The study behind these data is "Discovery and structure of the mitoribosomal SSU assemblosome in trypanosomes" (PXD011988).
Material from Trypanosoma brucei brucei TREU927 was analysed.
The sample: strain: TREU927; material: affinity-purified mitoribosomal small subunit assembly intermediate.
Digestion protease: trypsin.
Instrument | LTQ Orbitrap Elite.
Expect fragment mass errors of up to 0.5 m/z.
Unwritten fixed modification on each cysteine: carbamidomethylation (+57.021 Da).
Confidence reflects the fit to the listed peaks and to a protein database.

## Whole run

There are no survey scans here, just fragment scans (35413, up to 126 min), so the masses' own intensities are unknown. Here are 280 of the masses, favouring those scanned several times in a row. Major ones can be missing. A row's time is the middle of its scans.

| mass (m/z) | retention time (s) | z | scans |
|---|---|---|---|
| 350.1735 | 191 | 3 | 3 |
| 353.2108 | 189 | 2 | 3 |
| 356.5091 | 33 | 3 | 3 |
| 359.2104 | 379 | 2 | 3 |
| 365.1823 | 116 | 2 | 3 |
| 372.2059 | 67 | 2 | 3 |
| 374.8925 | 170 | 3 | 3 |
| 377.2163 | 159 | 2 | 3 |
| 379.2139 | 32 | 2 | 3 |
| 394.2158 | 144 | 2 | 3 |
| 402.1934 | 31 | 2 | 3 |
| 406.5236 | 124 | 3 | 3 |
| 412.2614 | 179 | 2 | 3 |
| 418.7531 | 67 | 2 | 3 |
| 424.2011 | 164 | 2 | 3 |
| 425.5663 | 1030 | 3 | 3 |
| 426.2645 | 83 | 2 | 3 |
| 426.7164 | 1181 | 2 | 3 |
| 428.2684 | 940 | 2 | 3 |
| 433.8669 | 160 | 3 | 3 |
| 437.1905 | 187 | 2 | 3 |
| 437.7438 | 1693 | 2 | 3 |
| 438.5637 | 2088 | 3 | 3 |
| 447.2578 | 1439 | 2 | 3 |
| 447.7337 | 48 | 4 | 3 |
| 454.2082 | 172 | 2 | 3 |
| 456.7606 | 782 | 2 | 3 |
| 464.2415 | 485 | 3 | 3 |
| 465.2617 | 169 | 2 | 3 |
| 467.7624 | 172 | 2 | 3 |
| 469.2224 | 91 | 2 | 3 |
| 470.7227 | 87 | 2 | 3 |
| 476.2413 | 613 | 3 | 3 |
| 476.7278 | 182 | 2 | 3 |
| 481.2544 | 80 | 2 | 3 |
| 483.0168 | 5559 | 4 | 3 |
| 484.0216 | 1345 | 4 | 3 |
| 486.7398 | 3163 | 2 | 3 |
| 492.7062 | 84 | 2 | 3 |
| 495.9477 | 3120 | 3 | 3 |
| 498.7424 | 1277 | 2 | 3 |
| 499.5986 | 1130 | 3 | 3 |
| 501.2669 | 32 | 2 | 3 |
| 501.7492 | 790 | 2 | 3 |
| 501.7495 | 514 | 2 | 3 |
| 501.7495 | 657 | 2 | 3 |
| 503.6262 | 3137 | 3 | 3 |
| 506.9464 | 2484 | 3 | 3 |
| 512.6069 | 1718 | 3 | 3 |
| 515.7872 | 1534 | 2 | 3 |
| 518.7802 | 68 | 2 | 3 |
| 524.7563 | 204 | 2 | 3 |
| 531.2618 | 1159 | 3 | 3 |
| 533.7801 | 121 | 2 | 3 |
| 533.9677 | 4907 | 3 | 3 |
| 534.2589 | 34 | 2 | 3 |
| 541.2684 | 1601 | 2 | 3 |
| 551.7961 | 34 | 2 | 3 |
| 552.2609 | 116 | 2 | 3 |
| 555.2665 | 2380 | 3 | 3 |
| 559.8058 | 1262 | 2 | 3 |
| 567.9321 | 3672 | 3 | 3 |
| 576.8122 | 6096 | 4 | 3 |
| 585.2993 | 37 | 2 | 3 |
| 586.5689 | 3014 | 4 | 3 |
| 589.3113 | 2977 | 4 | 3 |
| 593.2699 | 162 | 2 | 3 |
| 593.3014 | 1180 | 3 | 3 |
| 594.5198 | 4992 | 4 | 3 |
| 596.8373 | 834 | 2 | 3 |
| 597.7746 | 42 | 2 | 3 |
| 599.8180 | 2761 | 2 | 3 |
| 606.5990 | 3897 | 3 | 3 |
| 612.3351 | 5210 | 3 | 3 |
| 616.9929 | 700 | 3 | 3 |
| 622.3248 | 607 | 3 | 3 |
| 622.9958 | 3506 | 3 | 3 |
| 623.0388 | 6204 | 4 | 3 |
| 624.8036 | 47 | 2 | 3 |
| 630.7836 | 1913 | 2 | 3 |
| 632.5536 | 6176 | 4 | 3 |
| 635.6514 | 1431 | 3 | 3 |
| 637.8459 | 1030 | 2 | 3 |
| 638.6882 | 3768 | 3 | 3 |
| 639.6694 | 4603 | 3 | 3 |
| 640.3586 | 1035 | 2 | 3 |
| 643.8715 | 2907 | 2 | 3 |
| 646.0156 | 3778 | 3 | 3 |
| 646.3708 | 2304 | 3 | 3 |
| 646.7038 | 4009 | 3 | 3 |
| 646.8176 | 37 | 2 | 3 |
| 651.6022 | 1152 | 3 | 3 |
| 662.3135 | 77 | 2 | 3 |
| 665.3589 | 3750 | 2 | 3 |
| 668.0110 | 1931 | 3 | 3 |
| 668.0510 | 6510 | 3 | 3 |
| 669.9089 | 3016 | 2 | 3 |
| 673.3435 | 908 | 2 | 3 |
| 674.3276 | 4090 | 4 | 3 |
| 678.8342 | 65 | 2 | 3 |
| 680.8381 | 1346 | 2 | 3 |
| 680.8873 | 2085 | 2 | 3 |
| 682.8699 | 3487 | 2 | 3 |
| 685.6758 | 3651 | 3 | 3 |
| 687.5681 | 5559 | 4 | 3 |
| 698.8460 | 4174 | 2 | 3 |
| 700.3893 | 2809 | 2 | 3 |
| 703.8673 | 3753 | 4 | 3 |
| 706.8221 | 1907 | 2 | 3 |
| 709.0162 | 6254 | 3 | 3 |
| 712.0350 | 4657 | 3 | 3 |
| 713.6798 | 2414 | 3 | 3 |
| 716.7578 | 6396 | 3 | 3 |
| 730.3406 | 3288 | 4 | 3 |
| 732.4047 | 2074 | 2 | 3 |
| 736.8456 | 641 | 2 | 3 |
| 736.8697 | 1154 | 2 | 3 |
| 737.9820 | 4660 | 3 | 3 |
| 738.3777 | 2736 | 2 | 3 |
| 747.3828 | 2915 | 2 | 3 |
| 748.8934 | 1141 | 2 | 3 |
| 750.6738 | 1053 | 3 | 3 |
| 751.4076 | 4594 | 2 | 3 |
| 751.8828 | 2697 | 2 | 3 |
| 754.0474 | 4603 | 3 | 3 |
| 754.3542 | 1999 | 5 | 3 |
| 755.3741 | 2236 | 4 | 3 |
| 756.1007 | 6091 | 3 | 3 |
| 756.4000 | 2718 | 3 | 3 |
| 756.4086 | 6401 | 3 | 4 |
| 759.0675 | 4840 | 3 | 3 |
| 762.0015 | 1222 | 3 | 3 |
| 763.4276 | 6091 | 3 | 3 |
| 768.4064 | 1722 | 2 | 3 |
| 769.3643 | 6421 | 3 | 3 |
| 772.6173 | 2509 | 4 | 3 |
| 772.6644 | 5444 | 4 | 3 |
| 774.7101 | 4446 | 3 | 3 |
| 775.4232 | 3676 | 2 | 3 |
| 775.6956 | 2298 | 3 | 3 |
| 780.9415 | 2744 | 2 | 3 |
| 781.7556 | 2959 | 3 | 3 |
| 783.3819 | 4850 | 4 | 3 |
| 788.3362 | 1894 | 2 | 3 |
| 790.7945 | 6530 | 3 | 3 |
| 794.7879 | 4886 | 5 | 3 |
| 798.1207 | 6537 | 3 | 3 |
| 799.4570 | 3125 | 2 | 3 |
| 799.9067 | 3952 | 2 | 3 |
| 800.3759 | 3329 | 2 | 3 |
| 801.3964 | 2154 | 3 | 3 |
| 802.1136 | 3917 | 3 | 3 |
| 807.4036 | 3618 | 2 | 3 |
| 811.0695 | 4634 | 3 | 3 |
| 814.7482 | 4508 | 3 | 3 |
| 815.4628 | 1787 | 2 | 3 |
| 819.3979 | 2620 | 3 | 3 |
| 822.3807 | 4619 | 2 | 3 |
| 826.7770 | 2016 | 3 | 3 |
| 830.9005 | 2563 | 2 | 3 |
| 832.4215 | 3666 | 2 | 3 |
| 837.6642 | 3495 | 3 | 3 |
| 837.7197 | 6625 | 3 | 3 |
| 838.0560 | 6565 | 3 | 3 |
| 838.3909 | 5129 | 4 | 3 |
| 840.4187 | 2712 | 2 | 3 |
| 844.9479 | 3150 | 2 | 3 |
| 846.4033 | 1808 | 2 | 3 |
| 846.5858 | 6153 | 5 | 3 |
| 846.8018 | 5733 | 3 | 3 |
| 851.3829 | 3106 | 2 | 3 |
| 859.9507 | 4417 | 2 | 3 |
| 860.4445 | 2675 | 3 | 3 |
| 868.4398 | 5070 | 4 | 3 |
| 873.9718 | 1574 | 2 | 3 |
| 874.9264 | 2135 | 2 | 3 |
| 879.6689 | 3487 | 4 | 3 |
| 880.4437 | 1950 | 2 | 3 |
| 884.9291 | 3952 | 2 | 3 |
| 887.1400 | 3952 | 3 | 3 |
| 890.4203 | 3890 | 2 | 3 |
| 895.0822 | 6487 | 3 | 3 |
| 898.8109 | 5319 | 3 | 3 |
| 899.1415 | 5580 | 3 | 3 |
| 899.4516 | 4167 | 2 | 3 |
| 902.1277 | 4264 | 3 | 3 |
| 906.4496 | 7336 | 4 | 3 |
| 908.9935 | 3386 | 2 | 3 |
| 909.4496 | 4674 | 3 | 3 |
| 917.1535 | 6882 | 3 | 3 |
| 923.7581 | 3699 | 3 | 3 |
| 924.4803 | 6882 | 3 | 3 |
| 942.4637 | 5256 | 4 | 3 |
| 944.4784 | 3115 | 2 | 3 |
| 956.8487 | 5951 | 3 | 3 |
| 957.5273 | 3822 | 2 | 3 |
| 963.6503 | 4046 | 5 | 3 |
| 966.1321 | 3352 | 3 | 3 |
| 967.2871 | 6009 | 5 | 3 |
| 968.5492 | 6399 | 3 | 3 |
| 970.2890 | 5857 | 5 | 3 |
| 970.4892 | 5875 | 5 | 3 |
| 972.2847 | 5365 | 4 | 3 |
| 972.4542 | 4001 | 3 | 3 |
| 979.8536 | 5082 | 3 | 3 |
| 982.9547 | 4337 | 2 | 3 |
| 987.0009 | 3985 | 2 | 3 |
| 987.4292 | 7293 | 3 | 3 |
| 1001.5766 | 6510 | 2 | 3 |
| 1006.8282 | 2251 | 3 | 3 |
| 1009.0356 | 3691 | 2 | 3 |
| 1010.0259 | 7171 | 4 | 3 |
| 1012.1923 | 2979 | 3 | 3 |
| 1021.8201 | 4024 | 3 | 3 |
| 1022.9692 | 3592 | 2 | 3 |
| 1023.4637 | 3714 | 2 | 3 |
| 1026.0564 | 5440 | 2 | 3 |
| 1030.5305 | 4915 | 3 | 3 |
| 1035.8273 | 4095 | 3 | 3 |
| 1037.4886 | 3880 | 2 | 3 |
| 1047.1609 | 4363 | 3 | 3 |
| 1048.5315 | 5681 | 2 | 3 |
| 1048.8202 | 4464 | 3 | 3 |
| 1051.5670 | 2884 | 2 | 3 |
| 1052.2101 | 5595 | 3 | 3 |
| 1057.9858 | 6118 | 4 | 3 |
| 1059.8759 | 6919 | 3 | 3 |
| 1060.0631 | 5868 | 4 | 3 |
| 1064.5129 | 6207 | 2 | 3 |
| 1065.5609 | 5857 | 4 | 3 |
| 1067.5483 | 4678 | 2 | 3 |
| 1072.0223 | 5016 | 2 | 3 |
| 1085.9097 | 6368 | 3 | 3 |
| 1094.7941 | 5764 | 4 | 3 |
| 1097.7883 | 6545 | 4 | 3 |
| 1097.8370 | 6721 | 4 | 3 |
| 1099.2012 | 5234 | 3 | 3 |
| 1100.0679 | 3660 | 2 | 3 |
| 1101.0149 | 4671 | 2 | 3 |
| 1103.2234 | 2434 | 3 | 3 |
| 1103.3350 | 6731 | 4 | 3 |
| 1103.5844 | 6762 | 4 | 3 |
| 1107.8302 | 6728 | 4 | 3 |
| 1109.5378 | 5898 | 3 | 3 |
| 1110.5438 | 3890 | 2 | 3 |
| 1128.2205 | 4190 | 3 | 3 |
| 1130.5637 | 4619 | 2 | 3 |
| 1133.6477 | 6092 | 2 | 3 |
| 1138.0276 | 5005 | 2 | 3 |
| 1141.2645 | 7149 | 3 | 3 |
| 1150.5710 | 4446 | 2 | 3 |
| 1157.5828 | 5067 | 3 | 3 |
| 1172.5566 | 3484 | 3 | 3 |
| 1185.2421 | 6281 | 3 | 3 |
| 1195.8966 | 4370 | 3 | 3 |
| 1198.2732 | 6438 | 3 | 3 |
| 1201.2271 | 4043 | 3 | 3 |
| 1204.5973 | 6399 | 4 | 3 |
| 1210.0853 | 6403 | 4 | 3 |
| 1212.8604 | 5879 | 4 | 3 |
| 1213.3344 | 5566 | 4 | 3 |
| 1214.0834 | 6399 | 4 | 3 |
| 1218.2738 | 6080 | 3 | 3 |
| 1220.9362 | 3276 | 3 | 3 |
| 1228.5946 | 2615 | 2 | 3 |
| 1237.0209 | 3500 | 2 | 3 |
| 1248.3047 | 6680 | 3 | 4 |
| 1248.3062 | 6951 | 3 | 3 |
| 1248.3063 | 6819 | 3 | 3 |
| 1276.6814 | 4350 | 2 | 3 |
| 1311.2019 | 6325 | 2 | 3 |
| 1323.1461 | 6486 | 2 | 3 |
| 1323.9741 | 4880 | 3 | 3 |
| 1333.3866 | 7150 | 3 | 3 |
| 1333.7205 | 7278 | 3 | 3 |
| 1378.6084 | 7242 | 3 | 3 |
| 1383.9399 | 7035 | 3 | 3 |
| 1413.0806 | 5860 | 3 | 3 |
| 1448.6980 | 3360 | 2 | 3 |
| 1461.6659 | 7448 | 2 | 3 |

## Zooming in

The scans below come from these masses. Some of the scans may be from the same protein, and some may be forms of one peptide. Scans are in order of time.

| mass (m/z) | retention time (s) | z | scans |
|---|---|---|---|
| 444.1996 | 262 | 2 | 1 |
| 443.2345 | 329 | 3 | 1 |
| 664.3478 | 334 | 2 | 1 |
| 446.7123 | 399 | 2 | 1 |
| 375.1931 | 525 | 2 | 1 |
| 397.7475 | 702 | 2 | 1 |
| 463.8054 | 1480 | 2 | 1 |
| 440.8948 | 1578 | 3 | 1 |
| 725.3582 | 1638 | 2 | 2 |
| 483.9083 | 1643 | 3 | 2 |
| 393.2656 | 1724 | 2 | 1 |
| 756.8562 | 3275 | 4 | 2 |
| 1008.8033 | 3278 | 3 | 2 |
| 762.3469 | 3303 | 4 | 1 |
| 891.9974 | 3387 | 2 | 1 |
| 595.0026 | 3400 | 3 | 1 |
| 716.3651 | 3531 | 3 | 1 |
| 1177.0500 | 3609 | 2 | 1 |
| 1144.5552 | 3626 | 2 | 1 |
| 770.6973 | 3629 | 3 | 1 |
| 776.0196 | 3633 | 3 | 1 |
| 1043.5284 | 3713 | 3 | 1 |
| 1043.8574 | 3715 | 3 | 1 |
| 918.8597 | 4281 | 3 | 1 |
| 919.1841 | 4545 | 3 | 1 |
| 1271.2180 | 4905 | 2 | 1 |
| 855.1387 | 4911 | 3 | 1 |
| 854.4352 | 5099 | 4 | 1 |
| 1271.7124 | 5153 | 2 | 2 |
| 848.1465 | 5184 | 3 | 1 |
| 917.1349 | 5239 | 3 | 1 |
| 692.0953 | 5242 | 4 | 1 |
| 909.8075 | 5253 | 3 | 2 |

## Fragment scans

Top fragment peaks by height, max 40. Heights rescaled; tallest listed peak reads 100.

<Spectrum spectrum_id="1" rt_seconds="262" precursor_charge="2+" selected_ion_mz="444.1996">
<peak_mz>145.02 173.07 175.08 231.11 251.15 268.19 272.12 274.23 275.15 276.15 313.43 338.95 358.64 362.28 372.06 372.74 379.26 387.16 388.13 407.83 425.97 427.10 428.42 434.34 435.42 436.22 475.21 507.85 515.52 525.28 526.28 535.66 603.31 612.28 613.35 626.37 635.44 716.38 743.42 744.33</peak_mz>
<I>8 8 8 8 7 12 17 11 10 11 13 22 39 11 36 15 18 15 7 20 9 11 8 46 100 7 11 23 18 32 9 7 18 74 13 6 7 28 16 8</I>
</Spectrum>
Marked peaks:
prec-H2O++: 435.42
y6: 612.28
y7++: 372.06
y5: 525.28
y7: 743.42
y4: 362.28
b3: 276.15
b2: 145.02
y7 M+1: 744.33
Peptide candidates:
- SGMSYSGAK, 99%
Source protein: Inosine-5'-monophosphate dehydrogenase (Tb05.1P6.110, Q57ZS7)

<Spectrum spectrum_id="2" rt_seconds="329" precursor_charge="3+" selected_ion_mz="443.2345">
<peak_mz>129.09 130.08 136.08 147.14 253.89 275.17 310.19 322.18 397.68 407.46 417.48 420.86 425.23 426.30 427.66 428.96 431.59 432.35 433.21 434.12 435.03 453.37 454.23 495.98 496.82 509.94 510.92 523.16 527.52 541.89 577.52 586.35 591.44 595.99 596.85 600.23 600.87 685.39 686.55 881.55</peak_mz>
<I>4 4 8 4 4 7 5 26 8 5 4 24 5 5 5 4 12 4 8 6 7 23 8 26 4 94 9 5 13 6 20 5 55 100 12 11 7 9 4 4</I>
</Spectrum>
Marked peaks:
y9++: 595.99
b8++: 509.94
b9++: 591.44
b5++: 322.18
b7++: 453.37
y8++: 527.52
y5: 685.39
Imm-Y: 136.08
b2: 275.17
y4: 586.35
y2: 310.19
y1: 147.14
y1-NH3: 130.08
y5 M+1: 686.55
Peptide candidates:
- HHRPDVYIYK, 99%
Source protein: Uncharacterized protein (Tb10.61.3155, Q388M2)

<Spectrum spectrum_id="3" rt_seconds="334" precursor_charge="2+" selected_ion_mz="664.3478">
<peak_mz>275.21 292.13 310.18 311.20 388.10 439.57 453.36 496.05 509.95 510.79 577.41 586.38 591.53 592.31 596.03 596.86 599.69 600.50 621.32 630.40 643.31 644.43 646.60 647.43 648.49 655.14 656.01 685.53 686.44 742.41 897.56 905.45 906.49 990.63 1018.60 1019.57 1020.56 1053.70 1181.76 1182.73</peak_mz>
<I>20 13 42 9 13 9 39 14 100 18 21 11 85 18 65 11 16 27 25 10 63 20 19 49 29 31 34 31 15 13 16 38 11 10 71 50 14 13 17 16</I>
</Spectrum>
Same neutral mass as scan 2, at another charge and at about the same time. The peaks in common include scan 2's b2, b7++, b8++, b9++, y2, y4, y5 and y9++.
Marked peaks:
b8++: 509.95
b9++: 591.53
b8: 1018.60
y9++: 596.03
b5: 643.31
b8 M+1: 1019.57
y2: 310.18
b7++: 453.36
b7: 905.45
prec-H2O++: 655.14
y5: 685.53
b5 M+1: 644.43
b2: 275.21
b9: 1181.76
y7: 897.56
y5 M+1: 686.44
y2-H2O: 292.13
b6: 742.41
y8: 1053.70
b7 M+1: 906.49
y4: 586.38
a8: 990.63
Peptide candidates:
- HHRPDVYIYK, 99%
Source protein: Uncharacterized protein (Tb10.61.3155, Q388M2)

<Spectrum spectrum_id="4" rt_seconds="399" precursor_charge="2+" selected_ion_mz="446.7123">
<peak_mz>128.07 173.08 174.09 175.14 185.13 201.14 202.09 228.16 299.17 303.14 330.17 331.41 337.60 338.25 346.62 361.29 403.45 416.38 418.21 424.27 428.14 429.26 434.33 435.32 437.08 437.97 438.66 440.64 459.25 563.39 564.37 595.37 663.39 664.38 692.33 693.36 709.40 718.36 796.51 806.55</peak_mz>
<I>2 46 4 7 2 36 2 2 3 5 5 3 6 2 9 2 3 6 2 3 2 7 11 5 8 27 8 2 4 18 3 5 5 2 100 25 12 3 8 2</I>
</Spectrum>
Marked peaks:
y5: 692.33
a2: 173.08
b2: 201.14
prec-H2O++: 437.97
y5 M+1: 693.36
y4: 563.39
y3: 434.33
y5++: 346.62
prec-NH3++: 438.66
y1: 175.14
y2: 303.14
b3: 330.17
b4: 459.25
y4 M+1: 564.37
b6: 718.36
Peptide candidates:
- SIEEMQR, 99%
Source protein: Inosine-5'-monophosphate dehydrogenase (Tb05.1P6.110, Q57ZS7)

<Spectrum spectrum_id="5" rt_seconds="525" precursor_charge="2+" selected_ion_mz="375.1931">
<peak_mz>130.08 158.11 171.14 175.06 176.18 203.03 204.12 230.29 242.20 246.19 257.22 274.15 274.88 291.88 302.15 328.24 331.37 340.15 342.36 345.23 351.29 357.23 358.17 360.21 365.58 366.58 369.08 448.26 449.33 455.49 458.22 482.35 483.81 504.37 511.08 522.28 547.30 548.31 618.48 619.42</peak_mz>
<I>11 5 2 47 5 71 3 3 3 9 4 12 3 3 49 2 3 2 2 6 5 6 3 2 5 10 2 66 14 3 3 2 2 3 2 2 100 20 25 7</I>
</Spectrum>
Marked peaks:
y5: 547.30
b2: 203.03
y4: 448.26
b3: 302.15
a2 or y1: 175.06
y6: 618.48
y5 M+1: 548.31
y4 M+1: 449.33
a3: 274.15
y2: 246.19
y6 M+1: 619.42
a4: 345.23
y1-NH3: 158.11
b5: 504.37
y3-NH3: 360.21
Peptide candidates:
- MAVAMAR, 98%
Source protein: Inosine-5'-monophosphate dehydrogenase (Tb05.1P6.110, Q57ZS7)

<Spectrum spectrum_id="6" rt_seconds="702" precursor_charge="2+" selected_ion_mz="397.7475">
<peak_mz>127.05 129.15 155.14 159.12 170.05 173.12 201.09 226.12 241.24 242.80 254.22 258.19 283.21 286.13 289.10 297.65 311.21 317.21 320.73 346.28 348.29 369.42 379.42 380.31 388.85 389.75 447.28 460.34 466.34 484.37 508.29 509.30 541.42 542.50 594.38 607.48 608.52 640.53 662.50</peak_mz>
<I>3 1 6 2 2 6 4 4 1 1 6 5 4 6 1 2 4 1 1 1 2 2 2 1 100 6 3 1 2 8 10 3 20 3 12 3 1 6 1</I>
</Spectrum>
Marked peaks:
prec-H2O++: 388.85
y5: 541.42
y4: 484.37
b2: 155.14
y6: 640.53
b3: 254.22
b4: 311.21
a3: 226.12
a4: 283.21
y5 M+1: 542.50
a2: 127.05
y4-H2O: 466.34
Peptide candidates:
- GPVGPIVR, 98%
Source protein: Inosine-5'-monophosphate dehydrogenase (Tb05.1P6.110, Q57ZS7)

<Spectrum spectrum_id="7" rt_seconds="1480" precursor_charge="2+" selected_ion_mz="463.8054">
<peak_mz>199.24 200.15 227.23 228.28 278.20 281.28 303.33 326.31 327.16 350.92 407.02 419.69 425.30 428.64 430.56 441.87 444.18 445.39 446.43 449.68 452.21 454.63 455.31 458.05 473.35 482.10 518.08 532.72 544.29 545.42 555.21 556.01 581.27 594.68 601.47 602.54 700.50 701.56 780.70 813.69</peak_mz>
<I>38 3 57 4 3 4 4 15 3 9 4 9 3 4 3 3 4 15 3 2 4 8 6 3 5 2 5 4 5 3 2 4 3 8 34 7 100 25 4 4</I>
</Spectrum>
Marked peaks:
y8: 700.50
b2: 227.23
a2: 199.24
y7: 601.47
y8 M+1: 701.56
b3: 326.31
y8++: 350.92
prec-H2O++: 454.63
y7 M+1: 602.54
y5: 473.35
y9: 813.69
b9: 780.70
y3: 303.33
Peptide candidates:
- LLVGAAVGVK, 99%
Source protein: Inosine-5'-monophosphate dehydrogenase (Tb05.1P6.110, Q57ZS7)

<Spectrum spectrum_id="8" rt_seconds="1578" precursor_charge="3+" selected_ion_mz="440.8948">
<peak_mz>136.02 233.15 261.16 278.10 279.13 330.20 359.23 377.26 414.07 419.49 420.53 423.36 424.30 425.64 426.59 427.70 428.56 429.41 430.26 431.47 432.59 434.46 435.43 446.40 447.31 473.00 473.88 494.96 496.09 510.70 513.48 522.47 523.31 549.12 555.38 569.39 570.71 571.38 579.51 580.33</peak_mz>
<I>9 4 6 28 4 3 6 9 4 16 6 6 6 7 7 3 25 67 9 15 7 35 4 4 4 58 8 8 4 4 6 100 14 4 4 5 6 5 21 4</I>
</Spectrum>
Marked peaks:
y4 or y9++: 522.47
y7++: 429.41
y8++: 473.00
b2: 278.10
y10++: 579.51
Imm-Y: 136.02
b3: 377.26
b2-NH3: 261.16
b3-H2O: 359.23
y5++: 330.20
Peptide candidates:
- YNVSPTHFSLR, 99%
Source protein: Uncharacterized protein (Tb10.61.3155, Q388M2)

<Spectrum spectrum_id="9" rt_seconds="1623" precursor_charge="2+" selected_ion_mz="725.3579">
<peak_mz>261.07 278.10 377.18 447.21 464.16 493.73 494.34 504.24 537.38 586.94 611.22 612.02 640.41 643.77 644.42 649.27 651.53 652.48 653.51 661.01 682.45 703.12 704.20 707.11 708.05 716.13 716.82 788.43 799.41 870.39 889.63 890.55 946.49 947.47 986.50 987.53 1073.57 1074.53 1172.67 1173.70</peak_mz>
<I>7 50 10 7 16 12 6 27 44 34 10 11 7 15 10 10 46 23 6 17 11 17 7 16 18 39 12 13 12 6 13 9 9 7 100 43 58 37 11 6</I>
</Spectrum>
Compared with scan 8, the neutral mass is about 129.04 Da heavier. The peaks in common include scan 8's b2 and b3. Moved by the same mass, divided by the ion's charge: scan 8's y7++ to 493.73 (y8++ here), y8++ to 537.38 (y9++ here), y10++ to 643.77 (y11++ here).
Marked peaks:
y8: 986.50
y9: 1073.57
b2: 278.10
y5: 651.53
y9++: 537.38
y8 M+1: 987.53
prec-H2O++: 716.13
y9 M+1: 1074.53
y10++: 586.94
y4: 504.24
y5 M+1: 652.48
b4: 464.16
y11++: 643.77
y6: 788.43
y7: 889.63
b7: 799.41
y8++: 493.73
y10: 1172.67
b3: 377.18
b8: 946.49
y7 M+1: 890.55
b2-NH3: 261.07
b4-NH3: 447.21
y10 M+1: 1173.70
Peptide candidates:
- YNVSPTHFSLRE, 99%
Source protein: Uncharacterized protein (Tb10.61.3155, Q388M2)

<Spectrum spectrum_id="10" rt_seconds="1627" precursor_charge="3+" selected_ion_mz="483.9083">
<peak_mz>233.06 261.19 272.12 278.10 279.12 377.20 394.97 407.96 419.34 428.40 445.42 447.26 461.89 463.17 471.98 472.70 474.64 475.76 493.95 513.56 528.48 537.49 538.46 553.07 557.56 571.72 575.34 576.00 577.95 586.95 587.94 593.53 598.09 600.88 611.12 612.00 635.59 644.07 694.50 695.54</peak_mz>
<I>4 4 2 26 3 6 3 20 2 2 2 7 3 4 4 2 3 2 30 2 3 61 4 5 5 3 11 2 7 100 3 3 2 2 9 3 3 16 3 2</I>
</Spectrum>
The same neutral mass as scan 9, at another charge and at about the same time. Recurring here: that scan's b2, b3, y8++, y9++, y10++ and y11++.
Marked peaks:
y10++: 586.95
y9++: 537.49
y8++: 493.95
b2: 278.10
y11++: 644.07
b3: 377.20
y7++: 445.42
Peptide candidates:
- YNVSPTHFSLRE, 99%
Source protein: Uncharacterized protein (Tb10.61.3155, Q388M2)

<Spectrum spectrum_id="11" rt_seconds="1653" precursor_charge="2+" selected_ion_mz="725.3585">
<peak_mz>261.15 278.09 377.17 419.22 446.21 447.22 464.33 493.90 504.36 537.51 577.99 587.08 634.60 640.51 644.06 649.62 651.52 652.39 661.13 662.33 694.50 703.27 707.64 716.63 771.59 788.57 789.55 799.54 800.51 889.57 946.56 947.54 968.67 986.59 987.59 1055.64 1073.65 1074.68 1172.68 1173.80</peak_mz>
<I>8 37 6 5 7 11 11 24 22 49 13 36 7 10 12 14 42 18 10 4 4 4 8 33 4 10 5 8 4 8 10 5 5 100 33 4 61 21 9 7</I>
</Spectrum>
Same neutral mass as scan 10, at another charge and at about the same time. Shared peaks include scan 10's b2, b3, y8++, y9++, y10++ and y11++.
Marked peaks:
y8: 986.59
y9: 1073.65
y9++: 537.51
y5: 651.52
b2: 278.09
y10++: 587.08
prec-H2O++: 716.63
y8 M+1: 987.59
y8++: 493.90
y4: 504.36
y9 M+1: 1074.68
y5 M+1: 652.39
y10-H2O++: 577.99
y11++: 644.06
b4: 464.33
b4-NH3: 447.22
b8: 946.56
y6: 788.57
y10: 1172.68
b7: 799.54
b2-NH3: 261.15
y7: 889.57
y10 M+1: 1173.80
b4-H2O: 446.21
b3: 377.17
b8 M+1: 947.54
y6 M+1: 789.55
y8-H2O: 968.67
b7 M+1: 800.51
y9-H2O: 1055.64
Peptide candidates:
- YNVSPTHFSLRE, 99%
Source protein: Uncharacterized protein (Tb10.61.3155, Q388M2)

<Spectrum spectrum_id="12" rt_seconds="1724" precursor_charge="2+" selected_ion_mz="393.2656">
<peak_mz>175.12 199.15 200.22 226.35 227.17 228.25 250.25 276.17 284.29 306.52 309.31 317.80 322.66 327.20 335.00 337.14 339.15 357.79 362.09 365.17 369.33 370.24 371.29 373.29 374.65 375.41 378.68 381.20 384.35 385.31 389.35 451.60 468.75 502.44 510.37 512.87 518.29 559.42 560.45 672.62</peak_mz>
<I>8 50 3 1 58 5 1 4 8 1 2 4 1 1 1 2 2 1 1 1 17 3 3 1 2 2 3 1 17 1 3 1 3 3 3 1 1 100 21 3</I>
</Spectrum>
Marked peaks:
y5: 559.42
b2: 227.17
a2: 199.15
y5 M+1: 560.45
prec-H2O++: 384.35
a4: 369.33
y1: 175.12
b3: 284.29
y2: 276.17
y6: 672.62
b5: 510.37
y4: 502.44
y3: 389.35
Peptide candidates:
- LLGIITR, 99%
Source protein: Inosine-5'-monophosphate dehydrogenase (Tb05.1P6.110, Q57ZS7)

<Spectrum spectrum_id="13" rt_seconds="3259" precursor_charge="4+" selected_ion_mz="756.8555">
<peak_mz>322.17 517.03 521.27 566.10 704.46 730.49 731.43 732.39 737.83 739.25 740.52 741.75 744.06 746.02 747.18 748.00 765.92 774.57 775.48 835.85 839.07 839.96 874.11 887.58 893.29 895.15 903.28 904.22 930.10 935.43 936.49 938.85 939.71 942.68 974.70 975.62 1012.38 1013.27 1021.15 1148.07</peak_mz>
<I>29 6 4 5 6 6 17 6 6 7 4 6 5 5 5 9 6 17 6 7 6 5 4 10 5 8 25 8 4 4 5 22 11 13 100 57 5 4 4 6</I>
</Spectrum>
Marked peaks:
y14++: 903.28
y15++: 938.85
y12++: 774.57
b7: 731.43
b17++: 942.68
b14++: 739.25
b7 M+1: 732.39
b14-H2O++: 730.49
y13++: 839.07
b5: 521.27
Peptide candidates:
- SNFGDPLPSSFAQEPYFEEEIEAHRK, 90%
Source protein: Uncharacterized protein (Tb10.61.3155, Q388M2)

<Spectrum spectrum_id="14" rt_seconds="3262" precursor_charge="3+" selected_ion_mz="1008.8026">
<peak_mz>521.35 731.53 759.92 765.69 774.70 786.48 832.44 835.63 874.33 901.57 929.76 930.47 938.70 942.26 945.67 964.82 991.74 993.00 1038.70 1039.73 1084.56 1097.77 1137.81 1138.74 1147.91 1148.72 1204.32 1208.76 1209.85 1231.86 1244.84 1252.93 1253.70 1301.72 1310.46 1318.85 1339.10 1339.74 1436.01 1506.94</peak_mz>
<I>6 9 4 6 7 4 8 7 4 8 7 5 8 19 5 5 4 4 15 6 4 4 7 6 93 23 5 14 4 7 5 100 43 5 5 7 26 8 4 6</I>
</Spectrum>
The same neutral mass as scan 13, at another charge and at about the same time. The peaks in common include that scan's b5, b7 and y15++.
Marked peaks:
y21++: 1252.93
y19++: 1147.91
y23++: 1339.10
b7: 731.53
y15++: 938.70
y21+++: 835.63
b5: 521.35
y20++: 1204.32
y22++: 1310.46
Peptide candidates:
- SNFGDPLPSSFAQEPYFEEEIEAHRK, 90%
Source protein: Uncharacterized protein (Tb10.61.3155, Q388M2)

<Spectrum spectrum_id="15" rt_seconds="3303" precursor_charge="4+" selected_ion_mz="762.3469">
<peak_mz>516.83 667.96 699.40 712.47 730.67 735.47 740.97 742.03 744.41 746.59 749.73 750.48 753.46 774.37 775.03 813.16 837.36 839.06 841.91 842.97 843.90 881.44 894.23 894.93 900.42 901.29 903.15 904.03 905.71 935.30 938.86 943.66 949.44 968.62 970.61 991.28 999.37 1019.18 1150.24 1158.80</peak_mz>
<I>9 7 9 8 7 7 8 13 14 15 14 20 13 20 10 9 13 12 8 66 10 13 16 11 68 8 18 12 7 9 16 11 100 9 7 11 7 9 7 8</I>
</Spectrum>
Marked peaks: -
Peptide candidates: unknown

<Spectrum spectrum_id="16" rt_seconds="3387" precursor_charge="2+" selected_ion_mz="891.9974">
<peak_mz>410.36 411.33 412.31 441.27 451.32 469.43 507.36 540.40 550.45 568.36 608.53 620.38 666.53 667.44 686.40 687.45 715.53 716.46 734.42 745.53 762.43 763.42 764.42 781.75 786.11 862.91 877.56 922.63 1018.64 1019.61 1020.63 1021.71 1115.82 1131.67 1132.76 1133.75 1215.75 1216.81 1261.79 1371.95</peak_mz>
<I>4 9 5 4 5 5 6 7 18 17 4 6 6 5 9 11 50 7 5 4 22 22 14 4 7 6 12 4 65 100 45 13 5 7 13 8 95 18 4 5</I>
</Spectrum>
Marked peaks:
y11: 1215.75
b7-H2O: 550.45
y11 M+1: 1216.81
b7: 568.36
y8: 877.56
y13++: 686.40
a7: 540.40
y16++: 786.11
y5: 620.38
y4: 507.36
y13: 1371.95
b5: 412.31
b6: 469.43
b6-H2O: 451.32
a6: 441.27
y11++: 608.53
Peptide candidates:
- LVAGAGVPQLSAVLACTR, 90%
Source protein: Inosine-5'-monophosphate dehydrogenase (Tb05.1P6.110, Q57ZS7)

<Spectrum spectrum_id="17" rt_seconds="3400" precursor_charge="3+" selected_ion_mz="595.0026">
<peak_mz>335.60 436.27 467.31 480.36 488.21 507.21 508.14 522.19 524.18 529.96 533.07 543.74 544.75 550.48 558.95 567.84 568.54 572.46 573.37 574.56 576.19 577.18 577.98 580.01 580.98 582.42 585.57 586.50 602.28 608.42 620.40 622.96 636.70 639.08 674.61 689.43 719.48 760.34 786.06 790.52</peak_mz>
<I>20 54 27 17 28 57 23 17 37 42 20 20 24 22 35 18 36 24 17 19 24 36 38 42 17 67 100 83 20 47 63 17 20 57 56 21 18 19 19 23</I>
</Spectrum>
The same neutral mass as scan 16, at another charge and at about the same time. Shared peaks include that scan's b7, y4, y5, y11++ and y16++.
Marked peaks:
b13++: 582.42
y5: 620.40
y4: 507.21
b14++: 639.08
b15++: 674.61
y3: 436.27
y11++: 608.42
b7: 568.54
y4 M+1: 508.14
y7: 790.52
b12++: 533.07
y16++: 786.06
y6: 719.48
Peptide candidates:
- LVAGAGVPQLSAVLACTR, 90%
Source protein: Inosine-5'-monophosphate dehydrogenase (Tb05.1P6.110, Q57ZS7)

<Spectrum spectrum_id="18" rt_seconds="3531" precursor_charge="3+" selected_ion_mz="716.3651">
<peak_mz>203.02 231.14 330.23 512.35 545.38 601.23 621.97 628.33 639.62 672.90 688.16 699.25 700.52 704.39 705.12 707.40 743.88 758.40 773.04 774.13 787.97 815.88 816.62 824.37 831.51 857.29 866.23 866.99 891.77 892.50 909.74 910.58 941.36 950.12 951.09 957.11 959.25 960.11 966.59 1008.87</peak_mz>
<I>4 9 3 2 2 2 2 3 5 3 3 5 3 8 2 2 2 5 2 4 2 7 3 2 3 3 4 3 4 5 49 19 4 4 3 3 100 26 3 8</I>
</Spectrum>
Marked peaks:
y17++: 959.25
y16++: 909.74
b2: 231.14
y18++: 1008.87
y13++: 758.40
y15++: 866.23
b3: 330.23
Peptide candidates:
- MVVSTNTSISLEEVTHLMR, 90%
Source protein: Inosine-5'-monophosphate dehydrogenase (Tb05.1P6.110, Q57ZS7)

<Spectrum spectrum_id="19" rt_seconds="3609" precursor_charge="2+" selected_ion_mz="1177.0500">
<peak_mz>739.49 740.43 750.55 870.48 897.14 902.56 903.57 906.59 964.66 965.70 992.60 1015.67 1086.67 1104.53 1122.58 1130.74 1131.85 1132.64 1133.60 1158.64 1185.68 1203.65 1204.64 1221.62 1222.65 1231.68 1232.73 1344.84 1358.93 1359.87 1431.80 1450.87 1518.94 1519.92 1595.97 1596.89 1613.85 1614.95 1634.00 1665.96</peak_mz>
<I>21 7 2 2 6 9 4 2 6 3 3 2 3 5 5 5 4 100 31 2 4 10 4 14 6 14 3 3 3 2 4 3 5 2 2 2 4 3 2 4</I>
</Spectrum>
Marked peaks:
y11: 1132.64
y11 M+1: 1133.60
y12: 1231.68
b11: 1221.62
b11-H2O: 1203.65
b11 M+1: 1222.65
y15: 1518.94
b10-H2O: 1104.53
b10: 1122.58
y14: 1431.80
y16: 1665.96
y13: 1344.84
y12 M+1: 1232.73
b9-NH3: 992.60
y15 M+1: 1519.92
y9: 906.59
y7: 750.55
Peptide candidates:
- TQDEDVFSSLVPEGVEGSVACK, 90%
Source protein: Inosine-5'-monophosphate dehydrogenase (Tb05.1P6.110, Q57ZS7)

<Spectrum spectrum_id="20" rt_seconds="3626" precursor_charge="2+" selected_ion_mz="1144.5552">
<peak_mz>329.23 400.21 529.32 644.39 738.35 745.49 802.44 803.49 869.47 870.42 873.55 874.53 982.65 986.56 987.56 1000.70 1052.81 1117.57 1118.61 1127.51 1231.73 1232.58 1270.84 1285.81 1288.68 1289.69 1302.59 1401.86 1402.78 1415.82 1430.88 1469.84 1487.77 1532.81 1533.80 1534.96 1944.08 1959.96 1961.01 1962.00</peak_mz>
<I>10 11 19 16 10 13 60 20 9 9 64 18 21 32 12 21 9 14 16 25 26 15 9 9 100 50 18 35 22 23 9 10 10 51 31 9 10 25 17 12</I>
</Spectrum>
Marked peaks:
y13: 1288.68
y9: 873.55
y8: 802.44
y15: 1532.81
y13 M+1: 1289.69
y14: 1401.86
y10: 986.56
y15 M+1: 1533.80
y12: 1231.73
b21: 1959.96
b15: 1415.82
y14 M+1: 1402.78
b11-H2O: 982.65
b11: 1000.70
y8 M+1: 803.49
y5: 529.32
y9 M+1: 874.53
b14: 1302.59
b21 M+1: 1961.01
y6: 644.39
y12 M+1: 1232.58
y11: 1117.57
y7: 745.49
y10 M+1: 987.56
y4: 400.21
y3: 329.23
b16-NH3: 1469.84
b9-H2O: 738.35
y22++: 1052.81
b10-H2O: 869.47
Peptide candidates:
- AIGAGADTVMLGNMLAGTDEAPGR, 99%
Source protein: Inosine-5'-monophosphate dehydrogenase (Tb05.1P6.110, Q57ZS7)

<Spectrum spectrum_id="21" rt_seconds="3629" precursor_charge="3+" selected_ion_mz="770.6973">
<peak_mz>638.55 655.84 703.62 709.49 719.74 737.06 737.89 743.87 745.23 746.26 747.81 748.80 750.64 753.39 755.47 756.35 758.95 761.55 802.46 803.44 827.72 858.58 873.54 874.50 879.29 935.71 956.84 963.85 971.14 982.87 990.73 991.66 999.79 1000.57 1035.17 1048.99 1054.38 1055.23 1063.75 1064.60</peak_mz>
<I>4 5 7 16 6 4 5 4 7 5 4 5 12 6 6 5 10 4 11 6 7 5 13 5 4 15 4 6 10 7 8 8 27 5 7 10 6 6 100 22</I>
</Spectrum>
Marked peaks: -
Peptide candidates: no reliable match

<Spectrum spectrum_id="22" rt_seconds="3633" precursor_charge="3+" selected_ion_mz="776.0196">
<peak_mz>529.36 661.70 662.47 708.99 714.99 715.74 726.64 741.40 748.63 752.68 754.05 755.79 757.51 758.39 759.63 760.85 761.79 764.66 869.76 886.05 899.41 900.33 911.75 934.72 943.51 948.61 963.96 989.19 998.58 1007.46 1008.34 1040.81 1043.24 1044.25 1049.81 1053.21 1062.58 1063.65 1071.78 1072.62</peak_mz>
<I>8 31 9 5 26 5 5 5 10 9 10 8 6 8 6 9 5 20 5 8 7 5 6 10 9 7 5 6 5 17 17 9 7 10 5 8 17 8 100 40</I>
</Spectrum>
Marked peaks:
y22++: 1071.78
y20++ or y10-NH3: 1007.46
y22-H2O++: 1062.58
y18++: 943.51
y5 or b12++: 529.36
y17++: 886.05
b19++: 899.41
y21++: 1043.24
b20++: 963.96
Peptide candidates:
- AIGAGADTVMLGNMLAGTDEAPGR with a calcium ion in place of two protons (+37.947 Da); the site is not settled, 25%
Source protein: Inosine-5'-monophosphate dehydrogenase (Tb05.1P6.110, Q57ZS7), if the peptide is right

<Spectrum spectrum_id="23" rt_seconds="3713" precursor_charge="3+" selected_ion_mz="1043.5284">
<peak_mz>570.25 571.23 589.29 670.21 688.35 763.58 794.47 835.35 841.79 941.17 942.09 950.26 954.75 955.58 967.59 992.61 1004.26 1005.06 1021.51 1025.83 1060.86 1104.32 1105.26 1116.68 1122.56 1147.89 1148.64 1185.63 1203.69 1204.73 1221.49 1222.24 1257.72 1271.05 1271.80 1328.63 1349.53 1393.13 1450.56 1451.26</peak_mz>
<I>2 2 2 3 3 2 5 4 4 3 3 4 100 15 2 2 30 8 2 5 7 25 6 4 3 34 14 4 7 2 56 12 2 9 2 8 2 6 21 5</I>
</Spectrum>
Marked peaks:
y19++: 954.75
b11 or y24++: 1221.49
y23++: 1147.89
y20++: 1004.26
y22++ or b21++: 1104.32
y28++: 1450.56
y25++: 1271.05
y21++: 1060.86
b11-H2O: 1203.69
y8: 794.47
b7: 835.35
b6: 688.35
b10: 1122.56
b5: 589.29
b11-H2O M+1: 1204.73
y15++: 763.58
Peptide candidates:
- TQDEDVFSSLVPEGVEGSVACKGPVGPIVR, 90%
Source protein: Inosine-5'-monophosphate dehydrogenase (Tb05.1P6.110, Q57ZS7)

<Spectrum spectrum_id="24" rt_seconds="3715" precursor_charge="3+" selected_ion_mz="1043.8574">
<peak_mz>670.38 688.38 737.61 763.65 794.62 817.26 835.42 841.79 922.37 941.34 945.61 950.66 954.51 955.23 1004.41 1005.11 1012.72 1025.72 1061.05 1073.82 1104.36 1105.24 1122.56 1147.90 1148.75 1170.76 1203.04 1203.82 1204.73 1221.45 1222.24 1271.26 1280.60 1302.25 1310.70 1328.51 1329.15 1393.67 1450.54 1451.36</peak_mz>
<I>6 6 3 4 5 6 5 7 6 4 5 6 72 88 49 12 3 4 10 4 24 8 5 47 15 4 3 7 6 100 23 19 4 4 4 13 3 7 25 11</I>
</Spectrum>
Marked peaks:
y24++ or b11: 1221.45
y19++: 954.51
y20++: 1004.41
y23++: 1147.90
y28++: 1450.54
y26++: 1328.51
y21++: 1061.05
b6: 688.38
b8: 922.37
b7-H2O: 817.26
b10: 1122.56
y19-H2O++: 945.61
y8: 794.62
b7: 835.42
y15++: 763.65
y7: 737.61
Peptide candidates:
- TQDEDVFSSLVPEGVEGSVACKGPVGPIVR with an M+1 precursor, 90%
Source protein: Inosine-5'-monophosphate dehydrogenase (Tb05.1P6.110, Q57ZS7)

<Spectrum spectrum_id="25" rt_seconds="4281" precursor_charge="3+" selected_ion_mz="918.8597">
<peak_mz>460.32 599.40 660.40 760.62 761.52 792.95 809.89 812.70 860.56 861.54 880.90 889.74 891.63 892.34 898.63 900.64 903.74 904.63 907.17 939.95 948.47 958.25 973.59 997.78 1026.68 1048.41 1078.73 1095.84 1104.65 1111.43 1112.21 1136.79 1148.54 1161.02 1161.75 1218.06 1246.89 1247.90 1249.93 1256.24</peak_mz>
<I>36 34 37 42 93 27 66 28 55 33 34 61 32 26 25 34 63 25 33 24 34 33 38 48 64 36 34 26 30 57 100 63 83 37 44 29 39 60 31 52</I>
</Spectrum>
Marked peaks:
y7: 761.52
b22++: 1148.54
b16++: 809.89
y10: 1136.79
y8: 860.56
b19++: 997.78
y9 or y18++: 973.59
y6: 660.40
y4: 460.32
b20++: 1048.41
b6: 599.40
y20++: 1078.73
y8 M+1: 861.54
b17++: 891.63
y11: 1249.93
b21++: 1104.65
b21-H2O++: 1095.84
Peptide candidates:
- GRTANVPIVGQNGQLLYLVTLSDVVK, 90%
Source protein: Inosine-5'-monophosphate dehydrogenase (Tb05.1P6.110, Q57ZS7)

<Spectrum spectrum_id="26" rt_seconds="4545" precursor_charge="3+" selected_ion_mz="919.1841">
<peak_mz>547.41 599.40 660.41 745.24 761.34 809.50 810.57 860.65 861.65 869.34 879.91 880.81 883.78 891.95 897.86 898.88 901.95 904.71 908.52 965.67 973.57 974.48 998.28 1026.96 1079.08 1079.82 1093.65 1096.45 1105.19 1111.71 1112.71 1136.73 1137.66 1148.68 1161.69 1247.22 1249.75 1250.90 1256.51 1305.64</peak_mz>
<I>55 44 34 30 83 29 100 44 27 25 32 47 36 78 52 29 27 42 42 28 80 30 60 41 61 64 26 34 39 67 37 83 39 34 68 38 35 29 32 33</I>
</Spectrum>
Compared with scan 25, the neutral mass is about 0.97 Da heavier. Recurring here: scan 25's b19++, b22++, y6, y7, y8, y10, y11 and y20++.
Marked peaks:
b16++: 810.57
y7: 761.34
y10: 1136.73
y9: 973.57
b17++: 891.95
y20++: 1079.08
b19++: 998.28
y5: 547.41
b6: 599.40
y8: 860.65
b9: 908.52
y10 M+1: 1137.66
b21++: 1105.19
y11: 1249.75
y6: 660.41
b22++: 1148.68
b25++: 1305.64
y9 M+1: 974.48
b8: 809.50
y11 M+1: 1250.90
b10: 965.67
y8 M+1: 861.65
b11: 1093.65
Peptide candidates:
- GRTANVPIVGQN(+0.98)GQLLYLVTLSDVVK, 85%
- GRTANVPIVGQNGQ(+0.98)LLYLVTLSDVVK, 5%
Same sequence; the site is what is uncertain.
Source protein: Inosine-5'-monophosphate dehydrogenase (Tb05.1P6.110, Q57ZS7)

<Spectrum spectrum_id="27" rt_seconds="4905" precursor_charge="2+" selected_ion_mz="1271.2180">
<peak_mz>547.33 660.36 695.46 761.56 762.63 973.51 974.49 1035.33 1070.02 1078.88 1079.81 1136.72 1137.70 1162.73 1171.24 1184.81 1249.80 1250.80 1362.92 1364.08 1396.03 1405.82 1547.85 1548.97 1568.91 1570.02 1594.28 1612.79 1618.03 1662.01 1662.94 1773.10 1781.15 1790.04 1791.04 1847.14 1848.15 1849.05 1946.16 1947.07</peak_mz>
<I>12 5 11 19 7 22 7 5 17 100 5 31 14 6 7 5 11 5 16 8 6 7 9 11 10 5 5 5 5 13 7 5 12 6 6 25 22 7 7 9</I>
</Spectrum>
Against scan 25, this peptide measures about 213.14 Da lighter. Recurring here: scan 25's y6, y7, y10, y11 and y20++.
Marked peaks:
y20++: 1078.88
y10: 1136.72
y17: 1847.14
y17 M+1: 1848.15
y9 or y18++: 973.51
y7: 761.56
y12: 1362.92
y10 M+1: 1137.70
y15: 1662.01
y5: 547.33
b17: 1781.15
b7: 695.46
y11: 1249.80
b15: 1568.91
y18 M+1: 1947.07
y14: 1547.85
y12 M+1: 1364.08
y15 M+1: 1662.94
y18: 1946.16
b14: 1405.82
y7 M+1: 762.63
y16 M+1: 1791.04
y16: 1790.04
b12-NH3: 1162.73
y11 M+1: 1250.80
y6: 660.36
b15 M+1: 1570.02
y16-NH3: 1773.10
Peptide candidates:
- TANVPIVGQNGQLLYLVTLSDVVK, 99%
Source protein: Inosine-5'-monophosphate dehydrogenase (Tb05.1P6.110, Q57ZS7)

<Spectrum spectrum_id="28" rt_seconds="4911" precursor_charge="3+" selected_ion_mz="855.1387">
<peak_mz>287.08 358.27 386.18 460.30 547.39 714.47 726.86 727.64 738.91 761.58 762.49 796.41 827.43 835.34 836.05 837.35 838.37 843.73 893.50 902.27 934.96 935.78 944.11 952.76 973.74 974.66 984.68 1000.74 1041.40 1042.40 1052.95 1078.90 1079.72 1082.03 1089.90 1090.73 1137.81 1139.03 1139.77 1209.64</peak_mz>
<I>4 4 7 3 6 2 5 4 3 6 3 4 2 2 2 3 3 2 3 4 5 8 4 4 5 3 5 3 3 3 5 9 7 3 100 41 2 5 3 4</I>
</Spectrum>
Marked peaks: -
Peptide candidates: no confident match

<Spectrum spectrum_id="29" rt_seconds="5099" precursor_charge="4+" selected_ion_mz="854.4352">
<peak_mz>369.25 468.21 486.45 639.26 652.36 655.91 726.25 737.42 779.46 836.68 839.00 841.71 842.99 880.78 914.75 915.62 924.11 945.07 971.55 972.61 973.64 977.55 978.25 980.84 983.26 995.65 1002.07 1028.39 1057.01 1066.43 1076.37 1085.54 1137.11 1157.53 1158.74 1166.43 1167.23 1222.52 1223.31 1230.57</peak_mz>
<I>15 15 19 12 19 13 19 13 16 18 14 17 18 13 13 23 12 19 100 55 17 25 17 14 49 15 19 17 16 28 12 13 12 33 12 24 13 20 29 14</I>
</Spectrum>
Marked peaks: -
Peptide candidates: unassigned

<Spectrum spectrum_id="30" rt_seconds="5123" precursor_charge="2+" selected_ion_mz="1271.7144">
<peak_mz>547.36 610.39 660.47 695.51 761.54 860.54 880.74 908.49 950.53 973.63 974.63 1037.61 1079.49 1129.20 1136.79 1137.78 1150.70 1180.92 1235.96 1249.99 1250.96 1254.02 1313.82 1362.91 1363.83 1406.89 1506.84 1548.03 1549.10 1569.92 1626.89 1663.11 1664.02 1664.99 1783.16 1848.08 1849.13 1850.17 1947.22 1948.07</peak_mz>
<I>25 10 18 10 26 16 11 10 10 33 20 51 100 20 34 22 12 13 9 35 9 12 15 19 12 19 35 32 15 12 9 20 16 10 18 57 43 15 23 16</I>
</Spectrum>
Against scan 27, this peptide measures about 0.99 Da heavier. The peaks in common include that scan's b7, y5, y6, y7, y10, y11, y12 and y14.
Marked peaks:
y20++: 1079.49
y17: 1848.08
y17 M+1: 1849.13
y11: 1249.99
y10: 1136.79
y9: 973.63
y14: 1548.03
y7: 761.54
y5: 547.36
y18: 1947.22
y10 M+1: 1137.78
y9 M+1: 974.63
y15: 1663.11
b14: 1406.89
y12: 1362.91
y6: 660.47
y15 M+1: 1664.02
y18 M+1: 1948.07
y8: 860.54
y14 M+1: 1549.10
y12 M+1: 1363.83
b15: 1569.92
b9: 880.74
b7: 695.51
y11 M+1: 1250.96
Peptide candidates:
- TANVPIVGQN(+0.98)GQLLYLVTLSDVVK, 90%
- TANVPIVGQNGQ(+0.98)LLYLVTLSDVVK, 5%
Same sequence; the site is what is uncertain.
Source protein: Inosine-5'-monophosphate dehydrogenase (Tb05.1P6.110, Q57ZS7)

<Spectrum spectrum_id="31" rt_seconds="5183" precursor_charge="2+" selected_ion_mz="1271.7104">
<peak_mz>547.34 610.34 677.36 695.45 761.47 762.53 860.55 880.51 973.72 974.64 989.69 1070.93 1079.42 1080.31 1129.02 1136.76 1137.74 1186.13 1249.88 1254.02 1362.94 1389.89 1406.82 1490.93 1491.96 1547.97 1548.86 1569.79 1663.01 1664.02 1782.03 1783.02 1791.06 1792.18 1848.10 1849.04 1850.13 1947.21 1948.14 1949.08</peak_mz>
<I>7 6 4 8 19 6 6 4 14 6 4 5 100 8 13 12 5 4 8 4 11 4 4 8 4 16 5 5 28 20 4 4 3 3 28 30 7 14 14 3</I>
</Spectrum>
The same precursor as scan 30. The peaks in common include that scan's y10, y11, y12, y14, y15, y17, y18 and y20++.
Marked peaks:
y20++: 1079.42
y17 M+1: 1849.04
y17: 1848.10
y15: 1663.01
y15 M+1: 1664.02
y7: 761.47
y14: 1547.97
y9: 973.72
y18 M+1: 1948.14
y18: 1947.21
y21++: 1129.02
y10: 1136.76
y12: 1362.94
b7: 695.45
y13: 1490.93
y11: 1249.88
y5: 547.34
y8: 860.55
y7 M+1: 762.53
y9 M+1: 974.64
y10 M+1: 1137.74
y14 M+1: 1548.86
b15: 1569.79
b17 M+1: 1783.02
b17: 1782.03
y13 M+1: 1491.96
b9: 880.51
b14-NH3: 1389.89
b14: 1406.82
b7-H2O: 677.36
y16: 1791.06
y16 M+1: 1792.18
Peptide candidates:
- TANVPIVGQN(+0.98)GQLLYLVTLSDVVK, 85%
- TANVPIVGQNGQ(+0.98)LLYLVTLSDVVK, 10%
Same sequence; the site is what is uncertain.
Source protein: Inosine-5'-monophosphate dehydrogenase (Tb05.1P6.110, Q57ZS7)

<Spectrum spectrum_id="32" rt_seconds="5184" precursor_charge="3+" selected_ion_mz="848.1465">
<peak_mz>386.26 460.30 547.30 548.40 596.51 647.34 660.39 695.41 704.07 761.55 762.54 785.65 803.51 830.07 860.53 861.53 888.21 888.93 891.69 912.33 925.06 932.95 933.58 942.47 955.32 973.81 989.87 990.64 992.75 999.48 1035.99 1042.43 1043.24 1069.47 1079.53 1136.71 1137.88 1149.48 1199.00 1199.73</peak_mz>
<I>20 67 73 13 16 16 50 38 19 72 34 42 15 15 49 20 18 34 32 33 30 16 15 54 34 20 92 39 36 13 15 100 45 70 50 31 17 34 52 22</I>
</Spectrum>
Same neutral mass as scan 30, in a different charge state. Recurring here: scan 30's b7, y5, y6, y7, y8, y10 and y20++.
Marked peaks:
b20++: 1042.43
y5: 547.30
y7: 761.55
y4: 460.30
b18++: 942.47
b23++: 1199.00
y6: 660.39
y20++: 1079.53
y8: 860.53
b15++: 785.65
b7: 695.41
b22++: 1149.48
y7 M+1: 762.54
b17++: 891.69
y10: 1136.71
y8 M+1: 861.53
y18++ or y9: 973.81
b4: 386.26
b14++: 704.07
y10 M+1: 1137.88
b18-H2O++: 932.95
b13++: 647.34
y5 M+1: 548.40
Peptide candidates:
- TANVPIVGQN(+0.98)GQLLYLVTLSDVVK, 75%
- TANVPIVGQNGQ(+0.98)LLYLVTLSDVVK, 5%
Same sequence; the site is what is uncertain.
Source protein: Inosine-5'-monophosphate dehydrogenase (Tb05.1P6.110, Q57ZS7), if the peptide is right

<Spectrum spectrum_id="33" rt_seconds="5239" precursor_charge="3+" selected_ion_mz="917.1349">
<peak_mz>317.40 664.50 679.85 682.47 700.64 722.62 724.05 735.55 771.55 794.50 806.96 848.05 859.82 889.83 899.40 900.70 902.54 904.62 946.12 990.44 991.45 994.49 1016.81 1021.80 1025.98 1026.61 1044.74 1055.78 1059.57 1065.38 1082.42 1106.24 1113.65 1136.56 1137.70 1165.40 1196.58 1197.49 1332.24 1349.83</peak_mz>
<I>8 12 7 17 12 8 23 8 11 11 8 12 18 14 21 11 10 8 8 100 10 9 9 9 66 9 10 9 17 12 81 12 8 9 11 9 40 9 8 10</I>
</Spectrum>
Marked peaks: -
Peptide candidates: no confident match

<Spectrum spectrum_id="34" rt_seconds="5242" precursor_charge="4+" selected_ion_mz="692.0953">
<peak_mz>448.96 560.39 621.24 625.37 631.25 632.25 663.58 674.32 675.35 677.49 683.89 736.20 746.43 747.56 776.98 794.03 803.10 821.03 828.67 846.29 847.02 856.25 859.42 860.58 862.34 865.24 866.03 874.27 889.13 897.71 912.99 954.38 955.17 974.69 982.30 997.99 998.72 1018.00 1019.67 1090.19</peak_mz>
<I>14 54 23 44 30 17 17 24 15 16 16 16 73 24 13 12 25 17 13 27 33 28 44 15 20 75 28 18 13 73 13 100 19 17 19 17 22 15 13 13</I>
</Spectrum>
Marked peaks:
b20++: 954.38
y8: 746.43
b19++: 897.71
y6: 560.39
y9: 859.42
y18-H2O++: 847.02
y7: 631.25
y18++: 856.25
y8 M+1: 747.56
b18++: 862.34
y21++: 997.99
y9 M+1: 860.58
y16++: 776.98
y23++: 1090.19
Peptide candidates:
- TASVDIIAGNIASAEAAEALIDAGADGLK plus a potassium ion in place of a proton (+37.956 Da), site not determined, 40%
Source protein: Inosine-5'-monophosphate dehydrogenase (Tb05.1P6.110, Q57ZS7), if the peptide is right

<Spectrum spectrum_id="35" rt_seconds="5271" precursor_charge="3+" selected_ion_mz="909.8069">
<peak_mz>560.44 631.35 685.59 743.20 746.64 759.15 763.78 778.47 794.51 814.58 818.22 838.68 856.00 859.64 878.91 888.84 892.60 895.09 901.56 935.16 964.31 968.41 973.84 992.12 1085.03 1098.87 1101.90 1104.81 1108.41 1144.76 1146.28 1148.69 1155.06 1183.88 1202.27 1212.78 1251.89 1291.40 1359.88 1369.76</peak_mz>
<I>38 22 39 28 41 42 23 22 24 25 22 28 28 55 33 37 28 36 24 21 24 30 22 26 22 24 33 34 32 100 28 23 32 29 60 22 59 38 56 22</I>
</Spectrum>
Marked peaks:
y9: 859.64
y8: 746.64
b28++: 1291.40
y6: 560.44
b19++: 878.91
b16++: 743.20
b25++: 1148.69
b17++: 778.47
y7: 631.35
b23++: 1085.03
b20++: 935.16
Peptide candidates:
- TASVDIIAGNIASAEAAEALIDAGADGLK, 60%
Source protein: Inosine-5'-monophosphate dehydrogenase (Tb05.1P6.110, Q57ZS7), if the peptide is right

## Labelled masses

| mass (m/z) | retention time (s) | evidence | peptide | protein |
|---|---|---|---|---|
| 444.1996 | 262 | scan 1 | SGMSYSGAK | Tb05.1P6.110 |
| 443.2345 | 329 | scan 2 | HHRPDVYIYK | Uncharacterized protein (Q388M2) |
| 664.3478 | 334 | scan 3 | HHRPDVYIYK | Uncharacterized protein (Q388M2) |
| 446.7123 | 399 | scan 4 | SIEEMQR | Tb05.1P6.110 |
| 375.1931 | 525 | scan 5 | MAVAMAR | Tb05.1P6.110 |
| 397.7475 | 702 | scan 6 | GPVGPIVR | Tb05.1P6.110 |
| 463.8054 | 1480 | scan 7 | LLVGAAVGVK | Tb05.1P6.110 |
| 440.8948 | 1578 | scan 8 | YNVSPTHFSLR | Uncharacterized protein (Q388M2) |
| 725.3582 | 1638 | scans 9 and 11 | YNVSPTHFSLRE | Uncharacterized protein (Q388M2) |
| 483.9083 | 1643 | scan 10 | YNVSPTHFSLRE | Uncharacterized protein (Q388M2) |
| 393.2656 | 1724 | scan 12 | LLGIITR | Tb05.1P6.110 |
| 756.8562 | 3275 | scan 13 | SNFGDPLPSSFAQEPYFEEEIEAHRK | Uncharacterized protein (Q388M2) |
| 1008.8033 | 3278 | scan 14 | SNFGDPLPSSFAQEPYFEEEIEAHRK | Uncharacterized protein (Q388M2) |
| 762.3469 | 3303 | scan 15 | unlabelled | - |
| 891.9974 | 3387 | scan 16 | LVAGAGVPQLSAVLACTR | Tb05.1P6.110 |
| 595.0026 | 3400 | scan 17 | LVAGAGVPQLSAVLACTR | Tb05.1P6.110 |
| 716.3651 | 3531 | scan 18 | MVVSTNTSISLEEVTHLMR | Tb05.1P6.110 |
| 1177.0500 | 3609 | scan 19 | TQDEDVFSSLVPEGVEGSVACK | Tb05.1P6.110 |
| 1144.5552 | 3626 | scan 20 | AIGAGADTVMLGNMLAGTDEAPGR | Tb05.1P6.110 |
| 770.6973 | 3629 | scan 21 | unlabelled | - |
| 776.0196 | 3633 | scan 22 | AIGAGADTVMLGNMLAGTDEAPGR with a calcium ion in place of two protons (+37.947 Da) (unlocalised) (only a guess) | Tb05.1P6.110, if the peptide is right |
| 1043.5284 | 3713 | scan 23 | TQDEDVFSSLVPEGVEGSVACKGPVGPIVR | Tb05.1P6.110 |
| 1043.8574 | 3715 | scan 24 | TQDEDVFSSLVPEGVEGSVACKGPVGPIVR with an M+1 precursor | Tb05.1P6.110 |
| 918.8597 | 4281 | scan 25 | GRTANVPIVGQNGQLLYLVTLSDVVK | Tb05.1P6.110 |
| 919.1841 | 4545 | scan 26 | GRTANVPIVGQN(+0.98)GQLLYLVTLSDVVK (site uncertain) | Tb05.1P6.110 |
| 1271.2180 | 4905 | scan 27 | TANVPIVGQNGQLLYLVTLSDVVK | Tb05.1P6.110 |
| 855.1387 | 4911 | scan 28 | unlabelled | - |
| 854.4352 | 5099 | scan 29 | unlabelled | - |
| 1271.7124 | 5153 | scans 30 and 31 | TANVPIVGQN(+0.98)GQLLYLVTLSDVVK (site uncertain) | Tb05.1P6.110 |
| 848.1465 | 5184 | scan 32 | TANVPIVGQN(+0.98)GQLLYLVTLSDVVK (uncertain) | Tb05.1P6.110, if the peptide is right |
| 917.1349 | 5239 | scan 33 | unlabelled | - |
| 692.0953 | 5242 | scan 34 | TASVDIIAGNIASAEAAEALIDAGADGLK, carrying a potassium ion in place of a proton (+37.956 Da) at an undetermined site (only a guess) | Tb05.1P6.110, if the peptide is right |
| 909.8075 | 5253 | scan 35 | TASVDIIAGNIASAEAAEALIDAGADGLK (uncertain) | Tb05.1P6.110, if the peptide is right |

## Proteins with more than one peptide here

- Scans 1, 4, 5, 6, 7, 12, 16, 17, 18, 19, 20, 23, 24, 25, 26, 27, 30 and 31: 13 peptides of Inosine-5'-monophosphate dehydrogenase (Tb05.1P6.110, Q57ZS7). These scans cover residues 62-68, 141-147, 169-187, 189-214, 229-238, 322-339, 363-386, 416-445 and 453-468 of its 491 residues. Scans 22, 32, 34 and 35 may belong here too.
- Scans 2, 3, 8, 9, 10, 11, 13 and 14: 4 peptides of Uncharacterized protein (Tb10.61.3155, Q388M2). These scans cover residues 66-113 of its 113 residues.